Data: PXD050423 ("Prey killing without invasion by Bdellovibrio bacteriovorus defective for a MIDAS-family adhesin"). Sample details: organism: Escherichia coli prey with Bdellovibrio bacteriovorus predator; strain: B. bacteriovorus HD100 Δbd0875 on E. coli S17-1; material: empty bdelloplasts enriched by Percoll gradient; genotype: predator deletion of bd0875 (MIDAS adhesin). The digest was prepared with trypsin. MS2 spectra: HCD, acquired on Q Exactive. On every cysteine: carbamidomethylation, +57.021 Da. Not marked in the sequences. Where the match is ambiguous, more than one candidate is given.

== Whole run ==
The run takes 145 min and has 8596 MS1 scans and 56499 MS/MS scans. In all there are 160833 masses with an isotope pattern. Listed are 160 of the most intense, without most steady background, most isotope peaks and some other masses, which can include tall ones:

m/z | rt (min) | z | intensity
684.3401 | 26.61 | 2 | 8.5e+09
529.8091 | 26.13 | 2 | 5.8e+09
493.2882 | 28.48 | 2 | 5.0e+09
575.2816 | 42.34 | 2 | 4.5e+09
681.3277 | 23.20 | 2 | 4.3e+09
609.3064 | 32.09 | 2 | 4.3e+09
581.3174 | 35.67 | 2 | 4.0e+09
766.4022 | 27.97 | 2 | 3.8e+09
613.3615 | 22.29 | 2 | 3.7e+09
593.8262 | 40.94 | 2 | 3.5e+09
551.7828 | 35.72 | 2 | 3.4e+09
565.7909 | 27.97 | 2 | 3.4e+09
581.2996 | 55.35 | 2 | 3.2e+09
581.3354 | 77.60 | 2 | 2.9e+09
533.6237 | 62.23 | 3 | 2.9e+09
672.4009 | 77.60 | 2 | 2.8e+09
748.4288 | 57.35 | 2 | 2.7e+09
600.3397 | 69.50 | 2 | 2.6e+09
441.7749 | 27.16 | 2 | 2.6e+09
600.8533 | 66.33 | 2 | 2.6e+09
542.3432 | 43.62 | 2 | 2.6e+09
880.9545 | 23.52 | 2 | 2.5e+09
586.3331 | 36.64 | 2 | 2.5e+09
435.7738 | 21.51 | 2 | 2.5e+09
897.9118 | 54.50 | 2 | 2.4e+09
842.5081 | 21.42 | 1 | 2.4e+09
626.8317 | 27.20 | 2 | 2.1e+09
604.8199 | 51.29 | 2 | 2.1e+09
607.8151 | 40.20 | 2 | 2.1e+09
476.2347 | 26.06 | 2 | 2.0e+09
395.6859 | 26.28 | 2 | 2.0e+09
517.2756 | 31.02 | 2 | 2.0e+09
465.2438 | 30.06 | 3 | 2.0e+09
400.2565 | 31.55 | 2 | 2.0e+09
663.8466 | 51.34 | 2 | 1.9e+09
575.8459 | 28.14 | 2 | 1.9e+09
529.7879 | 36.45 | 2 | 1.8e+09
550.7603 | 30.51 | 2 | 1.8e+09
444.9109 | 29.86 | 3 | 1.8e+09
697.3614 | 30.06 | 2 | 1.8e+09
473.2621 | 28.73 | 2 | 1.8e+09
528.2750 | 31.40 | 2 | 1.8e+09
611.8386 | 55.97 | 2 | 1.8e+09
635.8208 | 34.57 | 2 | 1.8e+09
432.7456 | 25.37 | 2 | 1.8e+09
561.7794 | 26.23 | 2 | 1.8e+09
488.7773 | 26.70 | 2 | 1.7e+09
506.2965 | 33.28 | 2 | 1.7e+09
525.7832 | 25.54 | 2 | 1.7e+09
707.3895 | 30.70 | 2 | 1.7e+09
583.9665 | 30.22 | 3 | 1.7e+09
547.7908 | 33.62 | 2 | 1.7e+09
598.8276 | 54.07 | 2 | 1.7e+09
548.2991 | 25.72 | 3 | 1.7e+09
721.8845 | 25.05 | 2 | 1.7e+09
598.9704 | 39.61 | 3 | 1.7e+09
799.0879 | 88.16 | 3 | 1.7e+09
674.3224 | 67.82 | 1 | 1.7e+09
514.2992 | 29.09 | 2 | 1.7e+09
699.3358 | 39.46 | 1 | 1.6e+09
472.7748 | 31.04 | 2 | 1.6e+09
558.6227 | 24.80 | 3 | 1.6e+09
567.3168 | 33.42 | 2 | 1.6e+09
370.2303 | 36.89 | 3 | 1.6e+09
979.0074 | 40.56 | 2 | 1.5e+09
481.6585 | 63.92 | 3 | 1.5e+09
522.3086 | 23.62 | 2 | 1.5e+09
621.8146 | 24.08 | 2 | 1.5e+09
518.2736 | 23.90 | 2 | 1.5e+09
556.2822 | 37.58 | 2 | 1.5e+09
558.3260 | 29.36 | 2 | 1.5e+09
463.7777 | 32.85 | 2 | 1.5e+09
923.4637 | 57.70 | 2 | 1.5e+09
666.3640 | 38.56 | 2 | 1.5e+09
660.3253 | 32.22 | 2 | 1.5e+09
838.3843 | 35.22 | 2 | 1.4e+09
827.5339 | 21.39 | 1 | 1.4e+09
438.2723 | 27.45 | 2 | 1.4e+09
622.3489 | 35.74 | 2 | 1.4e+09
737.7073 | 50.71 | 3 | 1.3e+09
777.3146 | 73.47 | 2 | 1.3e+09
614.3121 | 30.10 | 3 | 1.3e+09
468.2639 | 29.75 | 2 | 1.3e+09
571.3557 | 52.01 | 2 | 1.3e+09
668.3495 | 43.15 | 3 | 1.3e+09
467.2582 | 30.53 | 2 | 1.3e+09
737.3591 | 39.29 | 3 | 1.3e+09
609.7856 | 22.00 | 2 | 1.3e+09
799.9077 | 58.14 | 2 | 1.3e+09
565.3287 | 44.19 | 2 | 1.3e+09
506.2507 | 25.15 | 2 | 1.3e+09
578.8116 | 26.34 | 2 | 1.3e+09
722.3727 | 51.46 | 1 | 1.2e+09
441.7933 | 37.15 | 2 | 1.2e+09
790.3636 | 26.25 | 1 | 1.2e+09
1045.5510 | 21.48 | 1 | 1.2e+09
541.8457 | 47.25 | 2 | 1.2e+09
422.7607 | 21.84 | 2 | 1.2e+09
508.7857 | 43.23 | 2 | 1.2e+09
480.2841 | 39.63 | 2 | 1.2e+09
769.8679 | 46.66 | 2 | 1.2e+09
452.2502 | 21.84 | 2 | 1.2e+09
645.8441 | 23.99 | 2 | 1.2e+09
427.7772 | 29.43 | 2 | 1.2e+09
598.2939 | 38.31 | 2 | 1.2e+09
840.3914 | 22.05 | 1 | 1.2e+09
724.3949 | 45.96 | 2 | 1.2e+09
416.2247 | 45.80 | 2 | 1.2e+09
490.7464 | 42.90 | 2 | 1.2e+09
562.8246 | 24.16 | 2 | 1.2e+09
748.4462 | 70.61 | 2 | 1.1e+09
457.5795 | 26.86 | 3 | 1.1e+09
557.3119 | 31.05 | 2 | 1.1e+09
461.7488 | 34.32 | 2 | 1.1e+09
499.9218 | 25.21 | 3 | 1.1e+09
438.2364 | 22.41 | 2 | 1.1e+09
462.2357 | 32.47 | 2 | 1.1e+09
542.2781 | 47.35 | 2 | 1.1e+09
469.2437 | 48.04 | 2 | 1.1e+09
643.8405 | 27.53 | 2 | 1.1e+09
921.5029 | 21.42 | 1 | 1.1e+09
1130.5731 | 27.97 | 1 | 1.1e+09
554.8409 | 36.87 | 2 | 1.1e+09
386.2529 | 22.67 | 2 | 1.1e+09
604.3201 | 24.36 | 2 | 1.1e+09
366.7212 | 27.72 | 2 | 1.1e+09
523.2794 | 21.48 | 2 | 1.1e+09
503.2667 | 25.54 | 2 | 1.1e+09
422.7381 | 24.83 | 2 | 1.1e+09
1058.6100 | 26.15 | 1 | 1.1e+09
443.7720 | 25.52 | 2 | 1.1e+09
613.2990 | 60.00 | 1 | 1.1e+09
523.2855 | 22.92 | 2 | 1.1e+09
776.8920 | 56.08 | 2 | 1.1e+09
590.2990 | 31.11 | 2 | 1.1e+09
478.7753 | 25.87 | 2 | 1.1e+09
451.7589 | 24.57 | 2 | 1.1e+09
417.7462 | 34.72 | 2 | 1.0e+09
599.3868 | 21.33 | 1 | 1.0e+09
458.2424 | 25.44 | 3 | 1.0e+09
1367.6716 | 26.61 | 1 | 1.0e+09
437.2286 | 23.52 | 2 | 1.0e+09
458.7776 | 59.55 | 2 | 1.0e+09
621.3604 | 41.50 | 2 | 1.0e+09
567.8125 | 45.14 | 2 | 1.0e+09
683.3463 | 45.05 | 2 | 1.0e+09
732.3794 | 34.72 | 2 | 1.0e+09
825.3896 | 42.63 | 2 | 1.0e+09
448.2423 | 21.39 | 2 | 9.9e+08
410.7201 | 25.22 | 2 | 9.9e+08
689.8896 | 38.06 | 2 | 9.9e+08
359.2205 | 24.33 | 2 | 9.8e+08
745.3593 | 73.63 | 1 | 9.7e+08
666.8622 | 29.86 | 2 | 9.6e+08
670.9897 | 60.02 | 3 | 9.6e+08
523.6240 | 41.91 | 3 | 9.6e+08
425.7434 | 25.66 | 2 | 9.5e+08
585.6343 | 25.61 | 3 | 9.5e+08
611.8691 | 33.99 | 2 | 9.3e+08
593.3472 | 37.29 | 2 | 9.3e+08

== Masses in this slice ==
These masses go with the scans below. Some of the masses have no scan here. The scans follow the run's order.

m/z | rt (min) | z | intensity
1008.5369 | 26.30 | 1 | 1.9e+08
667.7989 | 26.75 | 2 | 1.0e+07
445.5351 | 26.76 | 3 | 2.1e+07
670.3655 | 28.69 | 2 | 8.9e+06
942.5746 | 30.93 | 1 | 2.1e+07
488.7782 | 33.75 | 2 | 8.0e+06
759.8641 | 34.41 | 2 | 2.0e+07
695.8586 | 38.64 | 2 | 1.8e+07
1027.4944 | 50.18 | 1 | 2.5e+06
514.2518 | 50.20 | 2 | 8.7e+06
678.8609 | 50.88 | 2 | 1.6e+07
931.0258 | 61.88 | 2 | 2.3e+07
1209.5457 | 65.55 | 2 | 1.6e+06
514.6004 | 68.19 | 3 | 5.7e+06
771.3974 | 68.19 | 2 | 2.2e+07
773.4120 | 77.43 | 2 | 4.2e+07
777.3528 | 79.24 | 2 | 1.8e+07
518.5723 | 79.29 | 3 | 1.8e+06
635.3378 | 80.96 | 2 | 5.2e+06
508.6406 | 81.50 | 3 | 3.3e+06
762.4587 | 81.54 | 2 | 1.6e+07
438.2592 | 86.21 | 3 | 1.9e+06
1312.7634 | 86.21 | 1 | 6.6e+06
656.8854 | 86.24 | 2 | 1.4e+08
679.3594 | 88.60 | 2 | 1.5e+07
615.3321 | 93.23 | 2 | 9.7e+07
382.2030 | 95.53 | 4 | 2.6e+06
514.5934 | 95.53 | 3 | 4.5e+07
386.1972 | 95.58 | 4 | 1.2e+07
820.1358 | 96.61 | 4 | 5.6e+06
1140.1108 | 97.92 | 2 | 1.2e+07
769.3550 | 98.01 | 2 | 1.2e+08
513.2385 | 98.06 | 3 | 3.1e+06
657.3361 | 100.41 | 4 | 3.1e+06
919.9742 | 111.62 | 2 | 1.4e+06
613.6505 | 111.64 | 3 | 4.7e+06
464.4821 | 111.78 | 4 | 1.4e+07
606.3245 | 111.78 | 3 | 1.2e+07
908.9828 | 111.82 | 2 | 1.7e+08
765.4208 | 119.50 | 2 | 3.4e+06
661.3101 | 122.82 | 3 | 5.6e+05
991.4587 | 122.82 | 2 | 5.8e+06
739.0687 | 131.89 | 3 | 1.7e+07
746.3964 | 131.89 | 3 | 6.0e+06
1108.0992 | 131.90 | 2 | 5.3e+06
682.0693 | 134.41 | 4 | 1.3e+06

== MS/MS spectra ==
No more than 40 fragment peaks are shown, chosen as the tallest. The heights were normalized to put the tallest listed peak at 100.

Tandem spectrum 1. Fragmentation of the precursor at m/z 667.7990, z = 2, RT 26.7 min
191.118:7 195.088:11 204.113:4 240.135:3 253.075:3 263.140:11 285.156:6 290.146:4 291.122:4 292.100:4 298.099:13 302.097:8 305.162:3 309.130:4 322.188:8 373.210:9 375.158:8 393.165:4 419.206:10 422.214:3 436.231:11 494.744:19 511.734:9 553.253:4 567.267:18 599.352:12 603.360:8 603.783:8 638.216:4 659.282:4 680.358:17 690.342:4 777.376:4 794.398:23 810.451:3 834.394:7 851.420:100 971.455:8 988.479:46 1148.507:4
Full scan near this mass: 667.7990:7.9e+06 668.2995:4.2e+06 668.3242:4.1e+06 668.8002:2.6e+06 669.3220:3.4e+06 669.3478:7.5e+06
Proposed sequence: WCHGNLMNFR - 99%
Peak annotations:
195.09,int. HG
285.16,int. GNL
298.10,int. CH
305.16,y2-NH3
309.13,int. HGN
322.19,y2
419.21,y3-NH3
422.21,int. HGNL
436.23,y3
494.74,y8++
567.27,y4
638.22,b5-NH3
659.28,prec-NH3++
680.36,y5
777.38,y6-NH3
794.40,y6
834.39,y7-NH3
851.42,y7
971.46,y8-NH3
988.48,y8
1148.51,y9

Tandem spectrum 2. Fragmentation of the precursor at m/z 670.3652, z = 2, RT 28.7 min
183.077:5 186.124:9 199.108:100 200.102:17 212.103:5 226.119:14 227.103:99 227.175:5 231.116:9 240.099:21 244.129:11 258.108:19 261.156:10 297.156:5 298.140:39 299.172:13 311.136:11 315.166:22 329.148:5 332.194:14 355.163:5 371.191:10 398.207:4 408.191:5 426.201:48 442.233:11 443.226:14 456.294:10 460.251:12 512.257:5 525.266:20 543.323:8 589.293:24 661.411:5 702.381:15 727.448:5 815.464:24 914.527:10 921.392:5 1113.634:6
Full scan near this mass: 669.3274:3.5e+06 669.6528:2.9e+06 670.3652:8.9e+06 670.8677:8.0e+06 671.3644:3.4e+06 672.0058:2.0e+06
Proposed sequence: [Delta:H(2)C(2)]-AEAQVIIEQANK - 90%
Peak annotations:
199.11,a2
200.10,int. AQ
227.10,b2
227.18,int. II
240.10,int. EQ-H2O
244.13,y2-NH3
258.11,int. EQ
261.16,y2
298.14,b3
299.17,int. AQV
311.14,int. EAQ-H2O
315.17,y3-NH3
329.15,int. EAQ
332.19,y3
371.19,int. IEQ
398.21,a4
408.19,b4-H2O
426.20,b4
442.23,int. IEQA
443.23,y4-NH3
460.25,y4
525.27,b5
589.29,y5
702.38,y6
815.46,y7
914.53,y8
1113.63,y10

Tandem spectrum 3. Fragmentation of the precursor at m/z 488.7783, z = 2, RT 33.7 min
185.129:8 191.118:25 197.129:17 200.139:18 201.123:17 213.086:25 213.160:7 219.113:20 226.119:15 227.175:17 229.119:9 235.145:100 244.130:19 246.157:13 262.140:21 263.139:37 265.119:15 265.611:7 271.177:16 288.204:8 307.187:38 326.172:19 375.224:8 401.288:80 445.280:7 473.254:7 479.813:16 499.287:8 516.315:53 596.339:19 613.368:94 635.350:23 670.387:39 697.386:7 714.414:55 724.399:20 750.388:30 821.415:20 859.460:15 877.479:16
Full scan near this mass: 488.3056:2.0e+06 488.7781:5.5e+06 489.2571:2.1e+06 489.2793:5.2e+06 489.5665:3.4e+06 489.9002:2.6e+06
Proposed sequence: VYTPDILR - 99%
Peak annotations:
201.12,int. DI-CO
213.09,int. PD
227.18,int. IL
229.12,int. DI
235.15,a2
263.14,b2
265.12,int. YT
271.18,y2-NH3
288.20,y2
307.19,y5++
326.17,int. PDI
401.29,y3
499.29,y4-NH3
516.32,y4
596.34,y5-NH3
613.37,y5
697.39,y6-NH3
714.41,y6
877.48,y7

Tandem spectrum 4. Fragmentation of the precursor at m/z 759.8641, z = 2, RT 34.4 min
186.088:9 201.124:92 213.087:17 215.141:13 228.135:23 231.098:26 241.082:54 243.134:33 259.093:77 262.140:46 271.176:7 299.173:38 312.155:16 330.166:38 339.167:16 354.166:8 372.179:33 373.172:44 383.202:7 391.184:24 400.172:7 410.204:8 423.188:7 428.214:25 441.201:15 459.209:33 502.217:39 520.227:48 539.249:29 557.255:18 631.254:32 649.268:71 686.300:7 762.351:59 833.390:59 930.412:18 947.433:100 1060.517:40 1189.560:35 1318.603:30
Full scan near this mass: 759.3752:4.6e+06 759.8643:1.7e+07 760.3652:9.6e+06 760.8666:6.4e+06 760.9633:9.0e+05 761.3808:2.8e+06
Proposed sequence: SIEEINALEEEDK - 99%
Peak annotations:
186.09,int. NA
201.12,b2
215.14,int. IE-CO
228.14,int. IN
231.10,int. EE-CO
241.08,int. EE-H2O
243.13,int. IE
259.09,int. EE
262.14,y2
299.17,int. INA
312.16,b3-H2O
330.17,b3
354.17,int. IEE-H2O
372.18,int. IEE
373.17,y3-H2O
391.18,y3
428.21,int. EINA
441.20,b4-H2O
459.21,b4
502.22,y4-H2O
520.23,y4
631.25,y5-H2O
649.27,y5
762.35,y6
833.39,y7
930.41,y8-NH3
947.43,y8
1060.52,y9
1189.56,y10
1318.60,y11

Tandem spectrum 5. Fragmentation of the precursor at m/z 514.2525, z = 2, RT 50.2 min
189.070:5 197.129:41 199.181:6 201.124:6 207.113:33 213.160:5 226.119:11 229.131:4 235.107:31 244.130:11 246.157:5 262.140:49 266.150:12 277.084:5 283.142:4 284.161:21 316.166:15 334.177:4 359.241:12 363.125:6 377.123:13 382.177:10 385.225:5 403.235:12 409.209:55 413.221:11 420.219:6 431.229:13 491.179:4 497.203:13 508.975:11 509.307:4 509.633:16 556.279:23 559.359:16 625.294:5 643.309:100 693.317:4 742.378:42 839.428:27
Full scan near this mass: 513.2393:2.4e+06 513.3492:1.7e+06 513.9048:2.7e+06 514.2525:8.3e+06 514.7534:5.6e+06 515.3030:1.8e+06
Proposed sequence: GMPVSFFDK - 99%
Peak annotations:
189.07,b2
197.13,int. PV
207.11,int. SF-CO
235.11,int. SF
244.13,y2-H2O
262.14,y2
266.15,int. PVS-H2O
284.16,int. PVS
316.17,int. VSF-H2O
334.18,int. VSF
382.18,int. SFF
409.21,y3
420.22,y7++
431.23,int. PVSF
497.20,int. SFFD
556.28,y4
625.29,y5-H2O
643.31,y5
742.38,y6
839.43,y7

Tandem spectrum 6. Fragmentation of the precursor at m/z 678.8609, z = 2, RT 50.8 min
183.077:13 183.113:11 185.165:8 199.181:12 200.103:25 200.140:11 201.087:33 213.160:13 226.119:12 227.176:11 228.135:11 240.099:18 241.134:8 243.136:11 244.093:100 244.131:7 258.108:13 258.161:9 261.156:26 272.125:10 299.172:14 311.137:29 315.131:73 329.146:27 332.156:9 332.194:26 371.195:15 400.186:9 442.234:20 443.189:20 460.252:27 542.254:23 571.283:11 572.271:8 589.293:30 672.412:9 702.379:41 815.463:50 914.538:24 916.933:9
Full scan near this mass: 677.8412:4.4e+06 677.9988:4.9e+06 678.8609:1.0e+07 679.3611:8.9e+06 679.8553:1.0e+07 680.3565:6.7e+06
Against scan 2, the neutral mass is about 16.99 Da heavier. Shared peaks include scan 2's y2, y3, y4, y5, y6, y7 and y8. Moved by the same mass: that scan's b2 to 244.09, b3 to 315.13, b4 to 443.19, b5 to 542.25.
Proposed sequence: [Carbamyl]-AEAQVIIEQANK - 90%
Peak annotations:
183.08,int. EA-H2O
185.17,int. VI-CO
199.18,int. II-CO
200.10,int. AQ
200.14,int. QV-CO
201.09,int. EA
213.16,int. VI
227.18,int. II
228.14,int. QV
240.10,int. EQ-H2O
243.14,int. IE
244.09,b2
244.13,y2-NH3
258.11,int. EQ
261.16,y2
299.17,int. AQV
311.14,int. EAQ-H2O
315.13,b3
329.15,int. EAQ
332.19,y3
371.20,int. IEQ
442.23,int. IEQA
443.19,b4
460.25,y4
542.25,b5
571.28,y5-H2O
572.27,y5-NH3
589.29,y5
702.38,y6
815.46,y7
914.54,y8

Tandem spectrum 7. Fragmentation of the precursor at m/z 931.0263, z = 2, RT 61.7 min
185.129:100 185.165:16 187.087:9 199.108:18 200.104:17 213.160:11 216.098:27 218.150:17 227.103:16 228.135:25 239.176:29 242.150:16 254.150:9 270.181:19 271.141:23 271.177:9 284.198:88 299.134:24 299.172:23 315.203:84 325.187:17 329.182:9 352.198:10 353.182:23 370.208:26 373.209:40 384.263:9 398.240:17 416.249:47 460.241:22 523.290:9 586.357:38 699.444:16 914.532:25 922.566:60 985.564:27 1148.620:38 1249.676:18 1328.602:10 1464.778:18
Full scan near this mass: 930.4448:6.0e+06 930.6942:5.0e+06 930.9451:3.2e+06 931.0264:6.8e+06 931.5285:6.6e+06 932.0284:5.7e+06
Proposed sequence: LAVINTTYASQIGLTPAK - 99%
Peak annotations:
185.13,b2
185.17,int. VI-CO
199.11,int. TP
213.16,int. VI
216.10,int. NT
218.15,y2
228.14,int. IN
242.15,int. QI
284.20,b3
299.17,int. QIG
315.20,y3
329.18,int. INT
398.24,y4-H2O
416.25,y4
586.36,y6
699.44,y7
914.53,y9
985.56,y10
1148.62,y11
1249.68,y12
1464.78,y14

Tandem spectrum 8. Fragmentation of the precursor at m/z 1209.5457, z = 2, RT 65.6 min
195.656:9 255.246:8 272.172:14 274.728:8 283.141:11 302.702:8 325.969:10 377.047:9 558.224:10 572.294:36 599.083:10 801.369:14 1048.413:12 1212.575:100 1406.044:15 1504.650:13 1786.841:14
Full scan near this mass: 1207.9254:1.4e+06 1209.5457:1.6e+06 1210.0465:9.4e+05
Proposed sequence: MGIDTNPANYEPNSINDNWPR - 90%
Peak annotations:
272.17,y2
283.14,int. NPA
572.29,y4
801.37,y6
1212.58,y10
1504.65,b14
1786.84,y15

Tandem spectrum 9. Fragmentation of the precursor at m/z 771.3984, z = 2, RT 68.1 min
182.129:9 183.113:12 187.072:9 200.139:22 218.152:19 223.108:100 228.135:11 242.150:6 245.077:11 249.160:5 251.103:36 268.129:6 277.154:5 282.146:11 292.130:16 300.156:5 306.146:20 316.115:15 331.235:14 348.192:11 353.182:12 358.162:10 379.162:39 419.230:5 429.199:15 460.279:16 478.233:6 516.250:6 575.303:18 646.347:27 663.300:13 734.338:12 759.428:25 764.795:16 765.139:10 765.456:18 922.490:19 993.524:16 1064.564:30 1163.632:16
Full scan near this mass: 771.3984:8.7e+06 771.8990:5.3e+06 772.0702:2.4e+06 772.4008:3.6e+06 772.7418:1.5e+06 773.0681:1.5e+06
Proposed sequence: SYQVAAYLADEIAK - 99%
Peak annotations:
187.07,int. AD
200.14,y2-H2O
218.15,y2
223.11,a2
228.14,int. QV
242.15,int. VAA
245.08,int. DE
249.16,int. YL-CO
251.10,b2
277.15,int. YL
292.13,int. YQ
300.16,int. LAD
306.15,int. AAY
316.12,int. ADE
331.24,y3
348.19,int. AYL
358.16,int. DEI
379.16,b3
419.23,int. AAYL
429.20,int. LADE
460.28,y4
478.23,b4
575.30,y5
646.35,y6
759.43,y7
922.49,y8
993.52,y9
1064.56,y10
1163.63,y11

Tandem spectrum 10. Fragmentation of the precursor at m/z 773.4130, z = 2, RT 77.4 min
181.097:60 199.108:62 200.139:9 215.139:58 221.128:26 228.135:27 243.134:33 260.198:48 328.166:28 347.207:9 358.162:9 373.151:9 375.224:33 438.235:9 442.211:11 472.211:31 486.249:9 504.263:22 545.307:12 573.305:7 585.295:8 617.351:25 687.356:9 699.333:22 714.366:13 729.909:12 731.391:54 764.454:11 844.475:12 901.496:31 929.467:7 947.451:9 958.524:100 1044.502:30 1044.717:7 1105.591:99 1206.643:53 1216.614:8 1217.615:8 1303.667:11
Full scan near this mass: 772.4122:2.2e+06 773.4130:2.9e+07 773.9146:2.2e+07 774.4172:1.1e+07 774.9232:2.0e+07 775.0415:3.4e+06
Proposed sequence: LEPTFGGINLEDIK - 99%
Peak annotations:
181.10,int. PT-H2O
199.11,int. PT
200.14,int. IN-CO
215.14,a2
228.14,int. IN
243.13,b2
260.20,y2
358.16,int. LED
375.22,y3
486.25,y4-H2O
504.26,y4
573.31,int. PTFGGI
617.35,y5
714.37,y6-NH3
731.39,y6
844.48,y7
901.50,y8
929.47,b9
958.52,y9
1105.59,y10
1206.64,y11
1303.67,y12

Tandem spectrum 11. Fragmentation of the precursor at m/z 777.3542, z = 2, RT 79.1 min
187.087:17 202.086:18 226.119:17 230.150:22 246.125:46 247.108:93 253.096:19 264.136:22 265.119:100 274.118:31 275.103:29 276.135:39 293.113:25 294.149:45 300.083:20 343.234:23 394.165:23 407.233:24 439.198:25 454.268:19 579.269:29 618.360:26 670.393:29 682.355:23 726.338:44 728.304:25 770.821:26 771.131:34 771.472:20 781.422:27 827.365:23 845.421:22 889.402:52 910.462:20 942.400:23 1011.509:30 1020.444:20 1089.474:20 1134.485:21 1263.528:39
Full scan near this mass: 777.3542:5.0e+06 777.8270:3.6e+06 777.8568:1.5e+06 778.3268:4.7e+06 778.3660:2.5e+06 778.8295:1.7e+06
Proposed sequence: EYWTEYFQIM[Oxidation]K - 99%
Peak annotations:
230.15,y2-CH4SO
265.12,a2
275.10,b2-H2O
293.11,b2
294.15,y2
343.23,y3-CH4SO
394.17,int. TEY
407.23,y3
439.20,int. YFQ
618.36,y5-CH4SO
682.36,y5
781.42,y6-CH4SO
845.42,y6
910.46,y7-CH4SO
1011.51,y8-CH4SO
Apparently also in the isolation window: QYENMYFSWMR (2+), giving y4 579.27, y5 726.34, y6 889.40, y7 1020.44, y8 1134.49, y9 1263.53

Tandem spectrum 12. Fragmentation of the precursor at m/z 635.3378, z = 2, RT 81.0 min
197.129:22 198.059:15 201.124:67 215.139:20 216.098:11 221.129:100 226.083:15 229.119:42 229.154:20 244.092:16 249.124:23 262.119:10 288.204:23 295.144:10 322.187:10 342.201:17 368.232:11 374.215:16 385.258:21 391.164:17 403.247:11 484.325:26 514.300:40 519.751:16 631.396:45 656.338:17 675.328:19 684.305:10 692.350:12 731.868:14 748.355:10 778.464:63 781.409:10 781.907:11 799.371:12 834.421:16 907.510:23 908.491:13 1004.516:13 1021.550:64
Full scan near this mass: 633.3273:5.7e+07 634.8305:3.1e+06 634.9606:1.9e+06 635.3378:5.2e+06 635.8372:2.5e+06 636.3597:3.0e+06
Proposed sequence: TFNEFFVRPL - 99%
Peak annotations:
216.10,int. NE-CO
221.13,a2
226.08,int. NE-H2O
229.15,y2
244.09,int. NE
249.12,b2
262.12,int. FN
295.14,int. FF
368.23,y3-NH3
385.26,y3
391.16,int. FNE
403.25,int. FVR
484.33,y4
631.40,y5
778.46,y6
907.51,y7
1004.52,y8-NH3
1021.55,y8

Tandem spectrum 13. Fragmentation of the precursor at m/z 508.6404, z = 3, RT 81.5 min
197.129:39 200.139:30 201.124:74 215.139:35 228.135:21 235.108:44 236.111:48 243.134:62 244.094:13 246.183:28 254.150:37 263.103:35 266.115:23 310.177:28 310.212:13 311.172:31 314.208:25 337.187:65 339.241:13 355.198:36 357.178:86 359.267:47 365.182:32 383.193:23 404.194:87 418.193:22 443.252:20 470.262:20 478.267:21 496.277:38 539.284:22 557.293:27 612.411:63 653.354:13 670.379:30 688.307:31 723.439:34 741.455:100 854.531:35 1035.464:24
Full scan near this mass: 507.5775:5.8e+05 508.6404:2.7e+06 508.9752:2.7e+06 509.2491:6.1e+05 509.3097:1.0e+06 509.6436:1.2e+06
Proposed sequence: TVLENIIEGPVIVK - 99%
Peak annotations:
201.12,b2
246.18,y2
254.15,int. GPV
310.21,int. PVI
314.21,b3
357.18,int. LEN
359.27,y3
383.19,int. EGPV
443.25,b4
470.26,int. LENI
539.28,b5-H2O
557.29,b5
612.41,y6
653.35,b6-NH3
670.38,b6
723.44,y7-H2O
741.46,y7
854.53,y8

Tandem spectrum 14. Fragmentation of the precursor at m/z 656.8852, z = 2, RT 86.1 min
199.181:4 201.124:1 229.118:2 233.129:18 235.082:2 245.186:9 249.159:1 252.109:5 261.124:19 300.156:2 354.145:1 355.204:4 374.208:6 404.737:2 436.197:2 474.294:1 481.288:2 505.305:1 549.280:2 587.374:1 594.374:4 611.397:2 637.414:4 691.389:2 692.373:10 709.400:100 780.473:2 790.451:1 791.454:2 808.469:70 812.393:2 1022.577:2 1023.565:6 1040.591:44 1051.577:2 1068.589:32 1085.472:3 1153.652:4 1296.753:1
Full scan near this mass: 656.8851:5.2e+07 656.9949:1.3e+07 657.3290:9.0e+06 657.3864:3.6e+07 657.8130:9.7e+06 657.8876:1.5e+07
Proposed sequence: RPQVLDVPYLL - 99%
Peak annotations:
201.12,int. LD-CO
229.12,int. LD
233.13,int. PY-CO
245.19,y2
261.12,int. PY
355.20,b6++
374.21,int. PYL
404.74,b7++
481.29,b4
505.31,y4
594.37,b5
691.39,b6-H2O
692.37,b6-NH3
709.40,b6
780.47,a7
790.45,b7-H2O
808.47,b7
1040.59,a9
1068.59,b9

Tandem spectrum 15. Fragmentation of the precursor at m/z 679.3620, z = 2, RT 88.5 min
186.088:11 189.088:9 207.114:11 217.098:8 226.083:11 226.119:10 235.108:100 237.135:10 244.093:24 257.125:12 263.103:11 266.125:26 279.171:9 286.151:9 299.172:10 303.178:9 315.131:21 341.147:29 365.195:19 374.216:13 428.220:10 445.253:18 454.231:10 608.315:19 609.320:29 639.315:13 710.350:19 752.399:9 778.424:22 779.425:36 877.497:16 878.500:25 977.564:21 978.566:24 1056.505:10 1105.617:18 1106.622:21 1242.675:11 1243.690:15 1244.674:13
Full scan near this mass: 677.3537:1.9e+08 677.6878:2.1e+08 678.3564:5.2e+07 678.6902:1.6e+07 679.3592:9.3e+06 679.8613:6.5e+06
Proposed sequence: LGQPQDIANAALF - 80%
Peak annotations:
279.17,y2
299.17,b3
639.32,b6
752.40,b7

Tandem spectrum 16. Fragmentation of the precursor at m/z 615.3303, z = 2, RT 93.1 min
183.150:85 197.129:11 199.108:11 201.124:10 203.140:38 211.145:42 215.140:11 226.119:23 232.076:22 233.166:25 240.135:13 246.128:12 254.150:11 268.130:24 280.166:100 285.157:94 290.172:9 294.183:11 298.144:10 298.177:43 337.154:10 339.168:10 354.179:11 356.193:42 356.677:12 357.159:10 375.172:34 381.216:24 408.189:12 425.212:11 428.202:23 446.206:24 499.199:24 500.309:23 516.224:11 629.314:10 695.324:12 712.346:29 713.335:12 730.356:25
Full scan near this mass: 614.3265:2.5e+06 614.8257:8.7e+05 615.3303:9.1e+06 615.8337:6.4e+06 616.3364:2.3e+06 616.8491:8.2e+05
Proposed sequence: NGLACITPISAL - 99%
Peak annotations:
203.14,y2
268.13,b3-NH3
280.17,int. PIS-H2O
285.16,b3
290.17,y3
298.18,int. PIS
339.17,b4-NH3
356.19,b4
357.16,int. CIT-H2O
375.17,int. CIT
446.21,int. ACIT
499.20,b5-NH3
500.31,y5
516.22,b5
629.31,b6
712.35,b7-H2O
713.34,b7-NH3
730.36,b7

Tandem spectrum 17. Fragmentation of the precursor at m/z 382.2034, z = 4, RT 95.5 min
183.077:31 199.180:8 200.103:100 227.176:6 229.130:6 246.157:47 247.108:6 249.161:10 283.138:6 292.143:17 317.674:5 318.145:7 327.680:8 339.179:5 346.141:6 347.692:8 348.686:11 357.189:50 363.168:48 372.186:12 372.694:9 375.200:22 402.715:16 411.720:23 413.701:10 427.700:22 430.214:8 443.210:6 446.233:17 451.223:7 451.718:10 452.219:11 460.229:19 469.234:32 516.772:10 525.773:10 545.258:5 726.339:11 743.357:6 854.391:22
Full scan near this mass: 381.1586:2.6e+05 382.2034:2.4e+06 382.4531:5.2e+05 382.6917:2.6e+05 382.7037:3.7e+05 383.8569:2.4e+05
Proposed sequence: AQYLIDQLLAEAR with a sodium ion in place of a proton (+21.982 Da) (unlocalised) - 90%
Peak annotations:
183.08,b2-NH3
199.18,int. LI-CO
200.10,b2
227.18,int. LI
229.13,y2-NH3
246.16,y2
346.14,b3-NH3
357.19,y3-H2O
363.17,b3
375.20,y3
446.23,y4
460.23,y8-H2O++
469.23,y8++
516.77,y9-H2O++
525.77,y9++
726.34,b6
854.39,b7

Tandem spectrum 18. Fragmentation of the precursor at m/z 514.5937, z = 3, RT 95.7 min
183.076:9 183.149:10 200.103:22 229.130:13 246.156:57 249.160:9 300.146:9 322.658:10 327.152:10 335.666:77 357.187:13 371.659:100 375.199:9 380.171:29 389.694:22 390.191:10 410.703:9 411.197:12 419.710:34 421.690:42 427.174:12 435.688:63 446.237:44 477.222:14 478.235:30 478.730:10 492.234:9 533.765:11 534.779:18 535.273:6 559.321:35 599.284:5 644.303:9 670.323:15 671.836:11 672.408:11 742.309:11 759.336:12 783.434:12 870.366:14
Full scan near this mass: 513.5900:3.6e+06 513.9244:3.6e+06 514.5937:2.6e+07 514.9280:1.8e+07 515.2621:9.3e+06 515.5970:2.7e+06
Relative to scan 17, this peptide measures about 15.97 Da heavier. Shared peaks include scan 17's b2, y2, y3 and y4. Shifted by that mass, divided by the ion's charge: scan 17's b6 to 742.31, b7 to 870.37, y8++ to 477.22, y9++ to 533.77.
Proposed sequence: AQYLIDQLLAEAR, carrying a calcium ion in place of two protons (+37.947 Da) at an undetermined site - 90%
Peak annotations:
183.08,b2-NH3
200.10,b2
229.13,y2-NH3
246.16,y2
357.19,y3-H2O
375.20,y3
446.24,y4
477.22,y8++
533.77,y9++
559.32,y5
671.84,y11++
672.41,y6
742.31,b6
783.43,y7-NH3
870.37,b7

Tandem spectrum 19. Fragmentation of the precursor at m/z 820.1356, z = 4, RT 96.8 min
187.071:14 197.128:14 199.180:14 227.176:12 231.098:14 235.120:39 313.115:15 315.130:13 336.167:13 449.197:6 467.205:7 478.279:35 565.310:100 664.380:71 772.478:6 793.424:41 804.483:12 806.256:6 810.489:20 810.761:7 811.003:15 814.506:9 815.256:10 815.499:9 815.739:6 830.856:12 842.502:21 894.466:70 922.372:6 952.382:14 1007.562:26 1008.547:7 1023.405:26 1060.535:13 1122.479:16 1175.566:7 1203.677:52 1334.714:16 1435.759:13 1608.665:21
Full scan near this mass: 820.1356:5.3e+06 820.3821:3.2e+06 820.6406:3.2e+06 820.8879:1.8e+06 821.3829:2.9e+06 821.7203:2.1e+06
Proposed sequence: GDGEQVAGGETVANWDPHTMPVITEVSGFVR + a sodium ion in place of a proton (+21.982 Da) (site open) - 40%
Peak annotations:
187.07,int. GE
197.13,int. PV
231.10,int. TE
235.12,int. PH
315.13,int. GEQ
336.17,int. PHT
467.21,int. PHTM
478.28,y4
565.31,y5
664.38,y6
793.42,y7
894.47,y8
1007.56,y9
1023.41,b11
1122.48,b12
1203.68,y11
1334.71,y12
1435.76,y13
1608.67,b16

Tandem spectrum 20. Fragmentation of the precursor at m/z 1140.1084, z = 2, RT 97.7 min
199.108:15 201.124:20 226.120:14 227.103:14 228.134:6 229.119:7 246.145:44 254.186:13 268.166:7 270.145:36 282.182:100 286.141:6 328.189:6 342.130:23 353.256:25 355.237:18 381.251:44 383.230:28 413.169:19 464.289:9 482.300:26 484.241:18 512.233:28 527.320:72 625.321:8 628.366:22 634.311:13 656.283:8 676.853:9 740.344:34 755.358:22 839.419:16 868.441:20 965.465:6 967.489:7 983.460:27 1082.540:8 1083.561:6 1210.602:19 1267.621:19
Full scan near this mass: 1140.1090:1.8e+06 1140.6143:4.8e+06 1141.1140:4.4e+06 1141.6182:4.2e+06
Proposed sequence: DKPEDAVLDVQGIATVTPAIVQ - 90%
Peak annotations:
226.12,b2-H2O
227.10,b2-NH3
228.13,y2-H2O
229.12,y2-NH3
246.15,y2
270.15,int. TPA
282.18,int. PAI
286.14,int. DAV
328.19,int. VLD
342.13,int. PED
381.25,int. PAIV
383.23,int. TPAI
413.17,int. PEDA
512.23,int. PEDAV
527.32,y5
625.32,int. PEDAVL
628.37,y6
634.31,b12++
656.28,b6
755.36,b7
868.44,b8
965.47,b9-H2O
983.46,b9
1082.54,b10
1210.60,b11
1267.62,b12

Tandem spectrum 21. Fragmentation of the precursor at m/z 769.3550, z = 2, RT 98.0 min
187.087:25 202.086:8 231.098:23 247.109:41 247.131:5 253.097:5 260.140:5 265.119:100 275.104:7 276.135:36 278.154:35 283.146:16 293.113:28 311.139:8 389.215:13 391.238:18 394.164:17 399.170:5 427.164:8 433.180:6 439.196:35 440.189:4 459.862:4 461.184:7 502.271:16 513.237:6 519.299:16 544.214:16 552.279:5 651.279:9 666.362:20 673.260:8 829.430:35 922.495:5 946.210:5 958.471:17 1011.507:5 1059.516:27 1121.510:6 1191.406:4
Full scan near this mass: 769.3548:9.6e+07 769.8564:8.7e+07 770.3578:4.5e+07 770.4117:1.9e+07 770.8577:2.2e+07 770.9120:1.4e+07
Relative to scan 11, this peptide measures about 16.00 Da lighter. Recurring here: that scan's b2. Shifted by that mass: scan 11's y2 to 278.15, y3 to 391.24, y5 to 666.36, y6 to 829.43.
Proposed sequence: EYWTEYFQIMK - 99%
Peak annotations:
231.10,int. TE
265.12,a2
275.10,b2-H2O
276.14,int. FQ
278.15,y2
283.15,int. YF-CO
293.11,b2
311.14,int. YF
391.24,y3
394.16,int. TEY
439.20,int. YFQ
461.18,b3-H2O
502.27,y4-NH3
519.30,y4
552.28,int. YFQI
666.36,y5
829.43,y6
958.47,y7
1059.52,y8

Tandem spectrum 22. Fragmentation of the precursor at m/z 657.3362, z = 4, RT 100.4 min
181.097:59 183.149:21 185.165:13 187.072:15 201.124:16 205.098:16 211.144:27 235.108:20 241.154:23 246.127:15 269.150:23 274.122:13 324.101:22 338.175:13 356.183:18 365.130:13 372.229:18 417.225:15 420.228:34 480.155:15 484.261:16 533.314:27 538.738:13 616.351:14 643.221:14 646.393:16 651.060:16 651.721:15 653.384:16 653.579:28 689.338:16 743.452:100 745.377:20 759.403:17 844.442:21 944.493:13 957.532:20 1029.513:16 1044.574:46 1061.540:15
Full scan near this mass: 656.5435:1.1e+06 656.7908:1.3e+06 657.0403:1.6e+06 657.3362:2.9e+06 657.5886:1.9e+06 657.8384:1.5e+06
Proposed sequence: YCGFDPTADSLHLGHLVPLLCLK - 90%
Peak annotations:
324.10,b2
365.13,int. CGF
372.23,y6++
420.23,y3
480.16,int. CGFD
484.26,int. PLLC
533.31,y4
643.22,b5
646.39,y5
743.45,y6

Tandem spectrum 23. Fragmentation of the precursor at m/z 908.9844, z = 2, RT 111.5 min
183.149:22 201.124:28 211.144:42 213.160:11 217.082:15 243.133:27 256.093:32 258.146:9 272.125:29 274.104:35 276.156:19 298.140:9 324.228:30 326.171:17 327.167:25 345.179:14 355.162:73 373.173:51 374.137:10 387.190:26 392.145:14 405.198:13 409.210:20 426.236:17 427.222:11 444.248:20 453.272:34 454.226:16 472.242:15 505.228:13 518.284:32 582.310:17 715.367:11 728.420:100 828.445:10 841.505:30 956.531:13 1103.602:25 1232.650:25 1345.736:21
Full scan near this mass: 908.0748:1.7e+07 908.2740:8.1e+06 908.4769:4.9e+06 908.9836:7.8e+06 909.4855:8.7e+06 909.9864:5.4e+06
Proposed sequence: VGDTVIEFDLPLLEEK - 99%
Peak annotations:
183.15,int. LP-CO
201.12,int. TV
211.14,int. LP
213.16,int. VI
217.08,int. DT
243.13,int. IE
256.09,int. GDT-H2O
258.15,y2-H2O
272.13,b3
274.10,int. GDT
276.16,y2
324.23,int. LPL
326.17,int. DLP
345.18,a4
355.16,b4-H2O
373.17,b4
374.14,int. EFD-H2O
387.19,y3-H2O
392.15,int. EFD
405.20,y3
444.25,a5
453.27,int. PLLE
454.23,b5-H2O
472.24,b5
505.23,int. IEFD
518.28,y4
728.42,y6
841.51,y7
956.53,y8
1103.60,y9
1232.65,y10
1345.74,y11

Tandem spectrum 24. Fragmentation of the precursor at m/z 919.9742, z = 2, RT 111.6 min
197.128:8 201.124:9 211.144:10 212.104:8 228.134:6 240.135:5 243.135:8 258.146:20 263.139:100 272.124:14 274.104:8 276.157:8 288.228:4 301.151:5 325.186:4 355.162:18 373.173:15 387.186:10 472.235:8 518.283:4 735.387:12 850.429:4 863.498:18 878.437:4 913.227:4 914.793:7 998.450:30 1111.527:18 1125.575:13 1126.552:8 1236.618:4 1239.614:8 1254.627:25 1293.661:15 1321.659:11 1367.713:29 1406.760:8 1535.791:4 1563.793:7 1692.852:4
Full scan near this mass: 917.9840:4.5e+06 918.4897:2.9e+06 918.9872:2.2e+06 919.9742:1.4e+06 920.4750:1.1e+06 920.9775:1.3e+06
Against scan 23, this peptide measures about 21.98 Da heavier. Recurring here: scan 23's b3, b4, b5, y2 and y4. Shifted by that mass: scan 23's y9 to 1125.58, y10 to 1254.63, y11 to 1367.71.
Proposed sequence: VGDTVIEFDLPLLEEK + a sodium ion in place of a proton (+21.982 Da) (site open) - 90%
Peak annotations:
201.12,int. TV
211.14,int. LP
243.14,int. IE
258.15,y2-H2O
272.12,b3
274.10,int. GDT
276.16,y2
355.16,b4-H2O
373.17,b4
387.19,y3-H2O
472.24,b5
518.28,y4
998.45,b9
1111.53,b10
1125.58,y9
1236.62,y10-H2O
1254.63,y10
1321.66,b12
1367.71,y11
1535.79,a14
1563.79,b14
1692.85,b15

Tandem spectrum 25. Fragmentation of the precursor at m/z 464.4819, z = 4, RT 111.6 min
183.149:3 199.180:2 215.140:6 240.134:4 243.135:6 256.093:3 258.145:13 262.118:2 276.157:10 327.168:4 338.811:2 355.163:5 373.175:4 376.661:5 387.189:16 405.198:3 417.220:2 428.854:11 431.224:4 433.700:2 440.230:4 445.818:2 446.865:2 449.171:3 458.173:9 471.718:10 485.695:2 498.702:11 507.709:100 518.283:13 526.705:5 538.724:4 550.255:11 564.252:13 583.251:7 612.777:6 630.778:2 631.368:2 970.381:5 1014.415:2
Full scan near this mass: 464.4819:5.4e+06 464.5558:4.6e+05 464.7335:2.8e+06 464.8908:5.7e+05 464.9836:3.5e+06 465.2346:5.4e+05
Proposed sequence: VGDTVIEFDLPLLEEK plus a calcium ion in place of two protons (+37.947 Da), site not determined - 40%
Peak annotations:
258.15,y2-H2O
276.16,y2
355.16,b4-H2O
373.18,b4
387.19,y3-H2O
405.20,y3
518.28,y4
631.37,y5
1014.42,b9

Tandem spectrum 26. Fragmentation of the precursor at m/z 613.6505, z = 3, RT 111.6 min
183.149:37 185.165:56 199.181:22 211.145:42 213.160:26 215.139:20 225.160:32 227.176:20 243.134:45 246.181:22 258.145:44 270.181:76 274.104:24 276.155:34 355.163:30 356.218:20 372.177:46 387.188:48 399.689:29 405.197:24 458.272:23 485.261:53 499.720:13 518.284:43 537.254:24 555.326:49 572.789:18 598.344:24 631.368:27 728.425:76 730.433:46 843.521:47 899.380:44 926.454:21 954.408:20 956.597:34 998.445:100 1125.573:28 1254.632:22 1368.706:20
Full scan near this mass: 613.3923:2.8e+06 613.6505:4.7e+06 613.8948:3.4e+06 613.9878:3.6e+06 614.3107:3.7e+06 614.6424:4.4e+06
The same neutral mass as scan 24, in a different charge state and at about the same time. Recurring here: scan 24's b9, y2, y4, y9 and y10.
Proposed sequence: VGDTVIEFDLPLLEEK with a sodium ion in place of a proton (+21.982 Da); the site is not settled - 90%
Peak annotations:
258.15,y2-H2O
274.10,int. GDT
276.16,y2
355.16,b4-H2O
356.22,int. LLE
372.18,int. LEE
387.19,y3-H2O
405.20,y3
485.26,int. LLEE
518.28,y4
631.37,y5
728.43,y6
998.45,b9
1125.57,y9
1254.63,y10

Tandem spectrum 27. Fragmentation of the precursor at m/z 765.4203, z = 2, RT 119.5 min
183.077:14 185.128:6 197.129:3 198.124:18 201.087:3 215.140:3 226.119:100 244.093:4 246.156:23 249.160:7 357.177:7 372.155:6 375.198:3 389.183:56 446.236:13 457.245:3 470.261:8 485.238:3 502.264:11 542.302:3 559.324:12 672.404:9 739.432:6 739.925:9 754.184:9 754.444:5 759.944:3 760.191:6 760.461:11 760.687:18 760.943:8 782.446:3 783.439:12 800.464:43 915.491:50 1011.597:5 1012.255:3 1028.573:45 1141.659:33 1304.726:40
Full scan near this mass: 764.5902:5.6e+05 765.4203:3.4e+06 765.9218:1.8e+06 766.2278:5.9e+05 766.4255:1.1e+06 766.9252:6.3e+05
Against scan 17, the neutral mass is about 4.04 Da heavier. The peaks in common include that scan's y2, y3 and y4.
Proposed sequence: [Delta:H(2)C(2)]-AQYLIDQLLAEAR - 80%
Peak annotations:
183.08,int. AE-H2O
185.13,int. LA
198.12,a2
201.09,int. AE
226.12,b2
244.09,int. DQ
246.16,y2
357.18,int. IDQ
372.16,b3-NH3
375.20,y3
389.18,b3
446.24,y4
470.26,int. LIDQ
485.24,b4-NH3
502.26,b4
559.32,y5
672.40,y6
782.45,y7-H2O
783.44,y7-NH3
800.46,y7
915.49,y8
1028.57,y9
1141.66,y10
1304.73,y11

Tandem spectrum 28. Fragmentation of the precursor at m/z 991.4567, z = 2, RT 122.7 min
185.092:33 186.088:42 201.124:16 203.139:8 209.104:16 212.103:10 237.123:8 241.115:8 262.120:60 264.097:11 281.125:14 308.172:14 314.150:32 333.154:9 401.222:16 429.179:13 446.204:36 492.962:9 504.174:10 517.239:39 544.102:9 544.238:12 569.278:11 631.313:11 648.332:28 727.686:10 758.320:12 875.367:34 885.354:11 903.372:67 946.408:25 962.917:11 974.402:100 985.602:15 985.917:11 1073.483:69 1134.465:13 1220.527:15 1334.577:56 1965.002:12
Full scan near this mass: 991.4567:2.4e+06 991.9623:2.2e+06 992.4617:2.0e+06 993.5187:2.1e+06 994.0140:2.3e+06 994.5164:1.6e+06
Proposed sequence: SLDDGFMHAVFNPSFNAL - 90%
Peak annotations:
185.09,int. PS
186.09,int. NA
201.12,b2
203.14,y2
209.10,int. HA
212.10,int. NP
262.12,int. FN
308.17,int. HAV
333.15,int. FNA
446.20,int. FNPS
517.24,int. PSFNA
631.31,y6-NH3
648.33,y6
875.37,a8
885.35,b8-H2O
903.37,b8
946.41,a9
974.40,b9
1073.48,b10
1220.53,b11
1334.58,b12

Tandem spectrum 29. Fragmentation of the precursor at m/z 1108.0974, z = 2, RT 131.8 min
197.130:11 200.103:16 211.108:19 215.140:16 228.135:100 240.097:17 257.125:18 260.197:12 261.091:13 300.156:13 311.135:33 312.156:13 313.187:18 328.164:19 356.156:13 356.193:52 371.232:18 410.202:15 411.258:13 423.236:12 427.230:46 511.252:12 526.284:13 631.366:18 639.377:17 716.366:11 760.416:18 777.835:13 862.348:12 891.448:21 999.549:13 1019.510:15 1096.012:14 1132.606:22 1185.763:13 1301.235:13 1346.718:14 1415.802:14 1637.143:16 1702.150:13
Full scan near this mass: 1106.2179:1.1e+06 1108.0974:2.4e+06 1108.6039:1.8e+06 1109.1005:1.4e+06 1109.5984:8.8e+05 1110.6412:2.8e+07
Proposed sequence: VQQAIDTITLLQMEIEELK - 99%
Peak annotations:
197.13,int. TI-H2O
200.10,int. QA
211.11,b2-NH3
215.14,int. TI
228.14,b2
257.13,int. QQ
260.20,y2
261.09,int. ME
300.16,int. AID
313.19,int. QAI
328.16,int. QQA
356.19,b3
371.23,y3-H2O
410.20,b4-NH3
427.23,b4
631.37,y5
760.42,y6
891.45,y7
1019.51,y8
1132.61,y9
1346.72,y11

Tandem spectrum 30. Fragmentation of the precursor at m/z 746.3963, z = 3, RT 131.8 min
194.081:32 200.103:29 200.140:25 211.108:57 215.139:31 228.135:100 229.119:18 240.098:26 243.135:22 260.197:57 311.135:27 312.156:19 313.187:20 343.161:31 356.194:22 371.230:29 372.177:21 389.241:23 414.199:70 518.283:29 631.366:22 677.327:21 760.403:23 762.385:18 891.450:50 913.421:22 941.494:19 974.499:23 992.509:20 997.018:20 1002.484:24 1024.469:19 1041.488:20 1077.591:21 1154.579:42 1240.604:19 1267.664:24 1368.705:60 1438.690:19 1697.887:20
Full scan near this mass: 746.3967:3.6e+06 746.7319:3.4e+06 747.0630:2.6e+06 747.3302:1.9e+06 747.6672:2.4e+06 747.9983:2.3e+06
Proposed sequence: unassigned

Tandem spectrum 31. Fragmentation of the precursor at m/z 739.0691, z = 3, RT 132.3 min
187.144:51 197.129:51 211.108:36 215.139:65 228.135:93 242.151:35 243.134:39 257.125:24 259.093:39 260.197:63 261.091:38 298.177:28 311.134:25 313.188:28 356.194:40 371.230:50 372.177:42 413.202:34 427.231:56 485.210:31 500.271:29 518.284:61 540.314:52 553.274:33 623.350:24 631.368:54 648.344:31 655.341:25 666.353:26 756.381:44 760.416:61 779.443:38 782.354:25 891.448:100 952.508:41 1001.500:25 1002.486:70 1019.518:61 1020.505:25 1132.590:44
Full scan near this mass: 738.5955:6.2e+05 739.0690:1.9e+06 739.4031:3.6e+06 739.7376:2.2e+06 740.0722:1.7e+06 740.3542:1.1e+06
Same neutral mass as scan 29, in a different charge state. The peaks in common include scan 29's b3, b4, y2, y5, y6, y7, y8 and y9.
Proposed sequence: VQQAIDTITLLQMEIEELK - 99%
Peak annotations:
187.14,int. TI-CO
197.13,int. TI-H2O
211.11,b2-NH3
215.14,int. TI
228.14,b2
242.15,int. LQ
243.13,int. EI
257.13,int. QQ
259.09,int. EE
260.20,y2
261.09,int. ME
313.19,int. QAI
356.19,b3
371.23,y3-H2O
372.18,int. EIE
427.23,b4
500.27,y4-H2O
518.28,y4
540.31,b5
623.35,y10++
631.37,y5
655.34,b6
756.38,b7
760.42,y6
891.45,y7
952.51,b9-H2O
1001.50,y8-H2O
1002.49,y8-NH3
1019.52,y8
1132.59,y9

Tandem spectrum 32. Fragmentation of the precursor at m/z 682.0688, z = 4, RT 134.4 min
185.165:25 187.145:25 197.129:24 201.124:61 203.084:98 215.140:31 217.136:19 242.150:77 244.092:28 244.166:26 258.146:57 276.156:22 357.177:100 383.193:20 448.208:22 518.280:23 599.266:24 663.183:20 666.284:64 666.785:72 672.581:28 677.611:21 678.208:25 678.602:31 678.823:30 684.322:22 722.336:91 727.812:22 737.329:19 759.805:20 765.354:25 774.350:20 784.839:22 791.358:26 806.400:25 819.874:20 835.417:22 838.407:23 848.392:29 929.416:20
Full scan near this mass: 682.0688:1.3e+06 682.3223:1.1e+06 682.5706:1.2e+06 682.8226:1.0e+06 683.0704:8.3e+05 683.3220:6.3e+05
Proposed sequence: unknown

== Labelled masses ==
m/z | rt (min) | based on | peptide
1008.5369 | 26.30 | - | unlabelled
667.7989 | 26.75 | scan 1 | WCHGNLMNFR
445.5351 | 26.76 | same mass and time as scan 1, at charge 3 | WCHGNLMNFR
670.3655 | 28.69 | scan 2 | [Delta:H(2)C(2)]-AEAQVIIEQANK
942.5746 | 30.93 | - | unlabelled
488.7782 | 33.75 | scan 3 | VYTPDILR
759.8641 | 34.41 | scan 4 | SIEEINALEEEDK
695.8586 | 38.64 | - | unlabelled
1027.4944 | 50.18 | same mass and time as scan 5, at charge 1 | GMPVSFFDK
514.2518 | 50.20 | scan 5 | GMPVSFFDK
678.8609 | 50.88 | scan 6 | [Carbamyl]-AEAQVIIEQANK
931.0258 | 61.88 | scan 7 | LAVINTTYASQIGLTPAK
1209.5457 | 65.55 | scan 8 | MGIDTNPANYEPNSINDNWPR
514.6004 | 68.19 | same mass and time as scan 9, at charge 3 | SYQVAAYLADEIAK
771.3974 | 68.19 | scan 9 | SYQVAAYLADEIAK
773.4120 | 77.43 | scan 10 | LEPTFGGINLEDIK
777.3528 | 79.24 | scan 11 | EYWTEYFQIM[Oxidation]K
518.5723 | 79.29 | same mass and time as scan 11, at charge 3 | EYWTEYFQIM[Oxidation]K
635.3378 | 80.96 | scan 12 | TFNEFFVRPL
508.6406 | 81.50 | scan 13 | TVLENIIEGPVIVK
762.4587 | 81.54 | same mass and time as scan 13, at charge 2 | TVLENIIEGPVIVK
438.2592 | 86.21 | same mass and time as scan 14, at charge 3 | RPQVLDVPYLL
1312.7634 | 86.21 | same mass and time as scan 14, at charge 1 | RPQVLDVPYLL
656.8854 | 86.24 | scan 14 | RPQVLDVPYLL
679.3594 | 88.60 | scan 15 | LGQPQDIANAALF (uncertain)
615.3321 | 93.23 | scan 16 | NGLACITPISAL
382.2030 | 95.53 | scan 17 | AQYLIDQLLAEAR with a sodium ion in place of a proton (+21.982 Da) (unlocalised)
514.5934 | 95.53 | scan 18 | AQYLIDQLLAEAR, carrying a calcium ion in place of two protons (+37.947 Da) at an undetermined site
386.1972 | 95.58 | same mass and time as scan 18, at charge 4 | AQYLIDQLLAEAR with a calcium ion in place of two protons (+37.947 Da) (unlocalised)
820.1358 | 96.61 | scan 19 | GDGEQVAGGETVANWDPHTMPVITEVSGFVR plus a sodium ion in place of a proton (+21.982 Da), site not determined (only a guess)
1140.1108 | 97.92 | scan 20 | DKPEDAVLDVQGIATVTPAIVQ
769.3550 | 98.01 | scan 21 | EYWTEYFQIMK
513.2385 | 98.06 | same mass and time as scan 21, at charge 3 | EYWTEYFQIMK
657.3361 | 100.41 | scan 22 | YCGFDPTADSLHLGHLVPLLCLK
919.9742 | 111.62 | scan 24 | VGDTVIEFDLPLLEEK + a sodium ion in place of a proton (+21.982 Da) (site open)
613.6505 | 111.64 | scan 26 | VGDTVIEFDLPLLEEK with a sodium ion in place of a proton (+21.982 Da); the site is not settled
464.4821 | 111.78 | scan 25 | VGDTVIEFDLPLLEEK with a calcium ion in place of two protons (+37.947 Da) (unlocalised) (only a guess)
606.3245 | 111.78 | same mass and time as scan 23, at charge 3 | VGDTVIEFDLPLLEEK
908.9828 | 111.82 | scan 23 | VGDTVIEFDLPLLEEK
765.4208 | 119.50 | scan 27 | [Delta:H(2)C(2)]-AQYLIDQLLAEAR (uncertain)
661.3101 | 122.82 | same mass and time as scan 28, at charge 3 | SLDDGFMHAVFNPSFNAL
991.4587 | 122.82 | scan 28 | SLDDGFMHAVFNPSFNAL
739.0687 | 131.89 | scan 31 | VQQAIDTITLLQMEIEELK
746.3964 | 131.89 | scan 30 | unlabelled
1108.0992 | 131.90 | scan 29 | VQQAIDTITLLQMEIEELK
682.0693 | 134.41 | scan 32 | unlabelled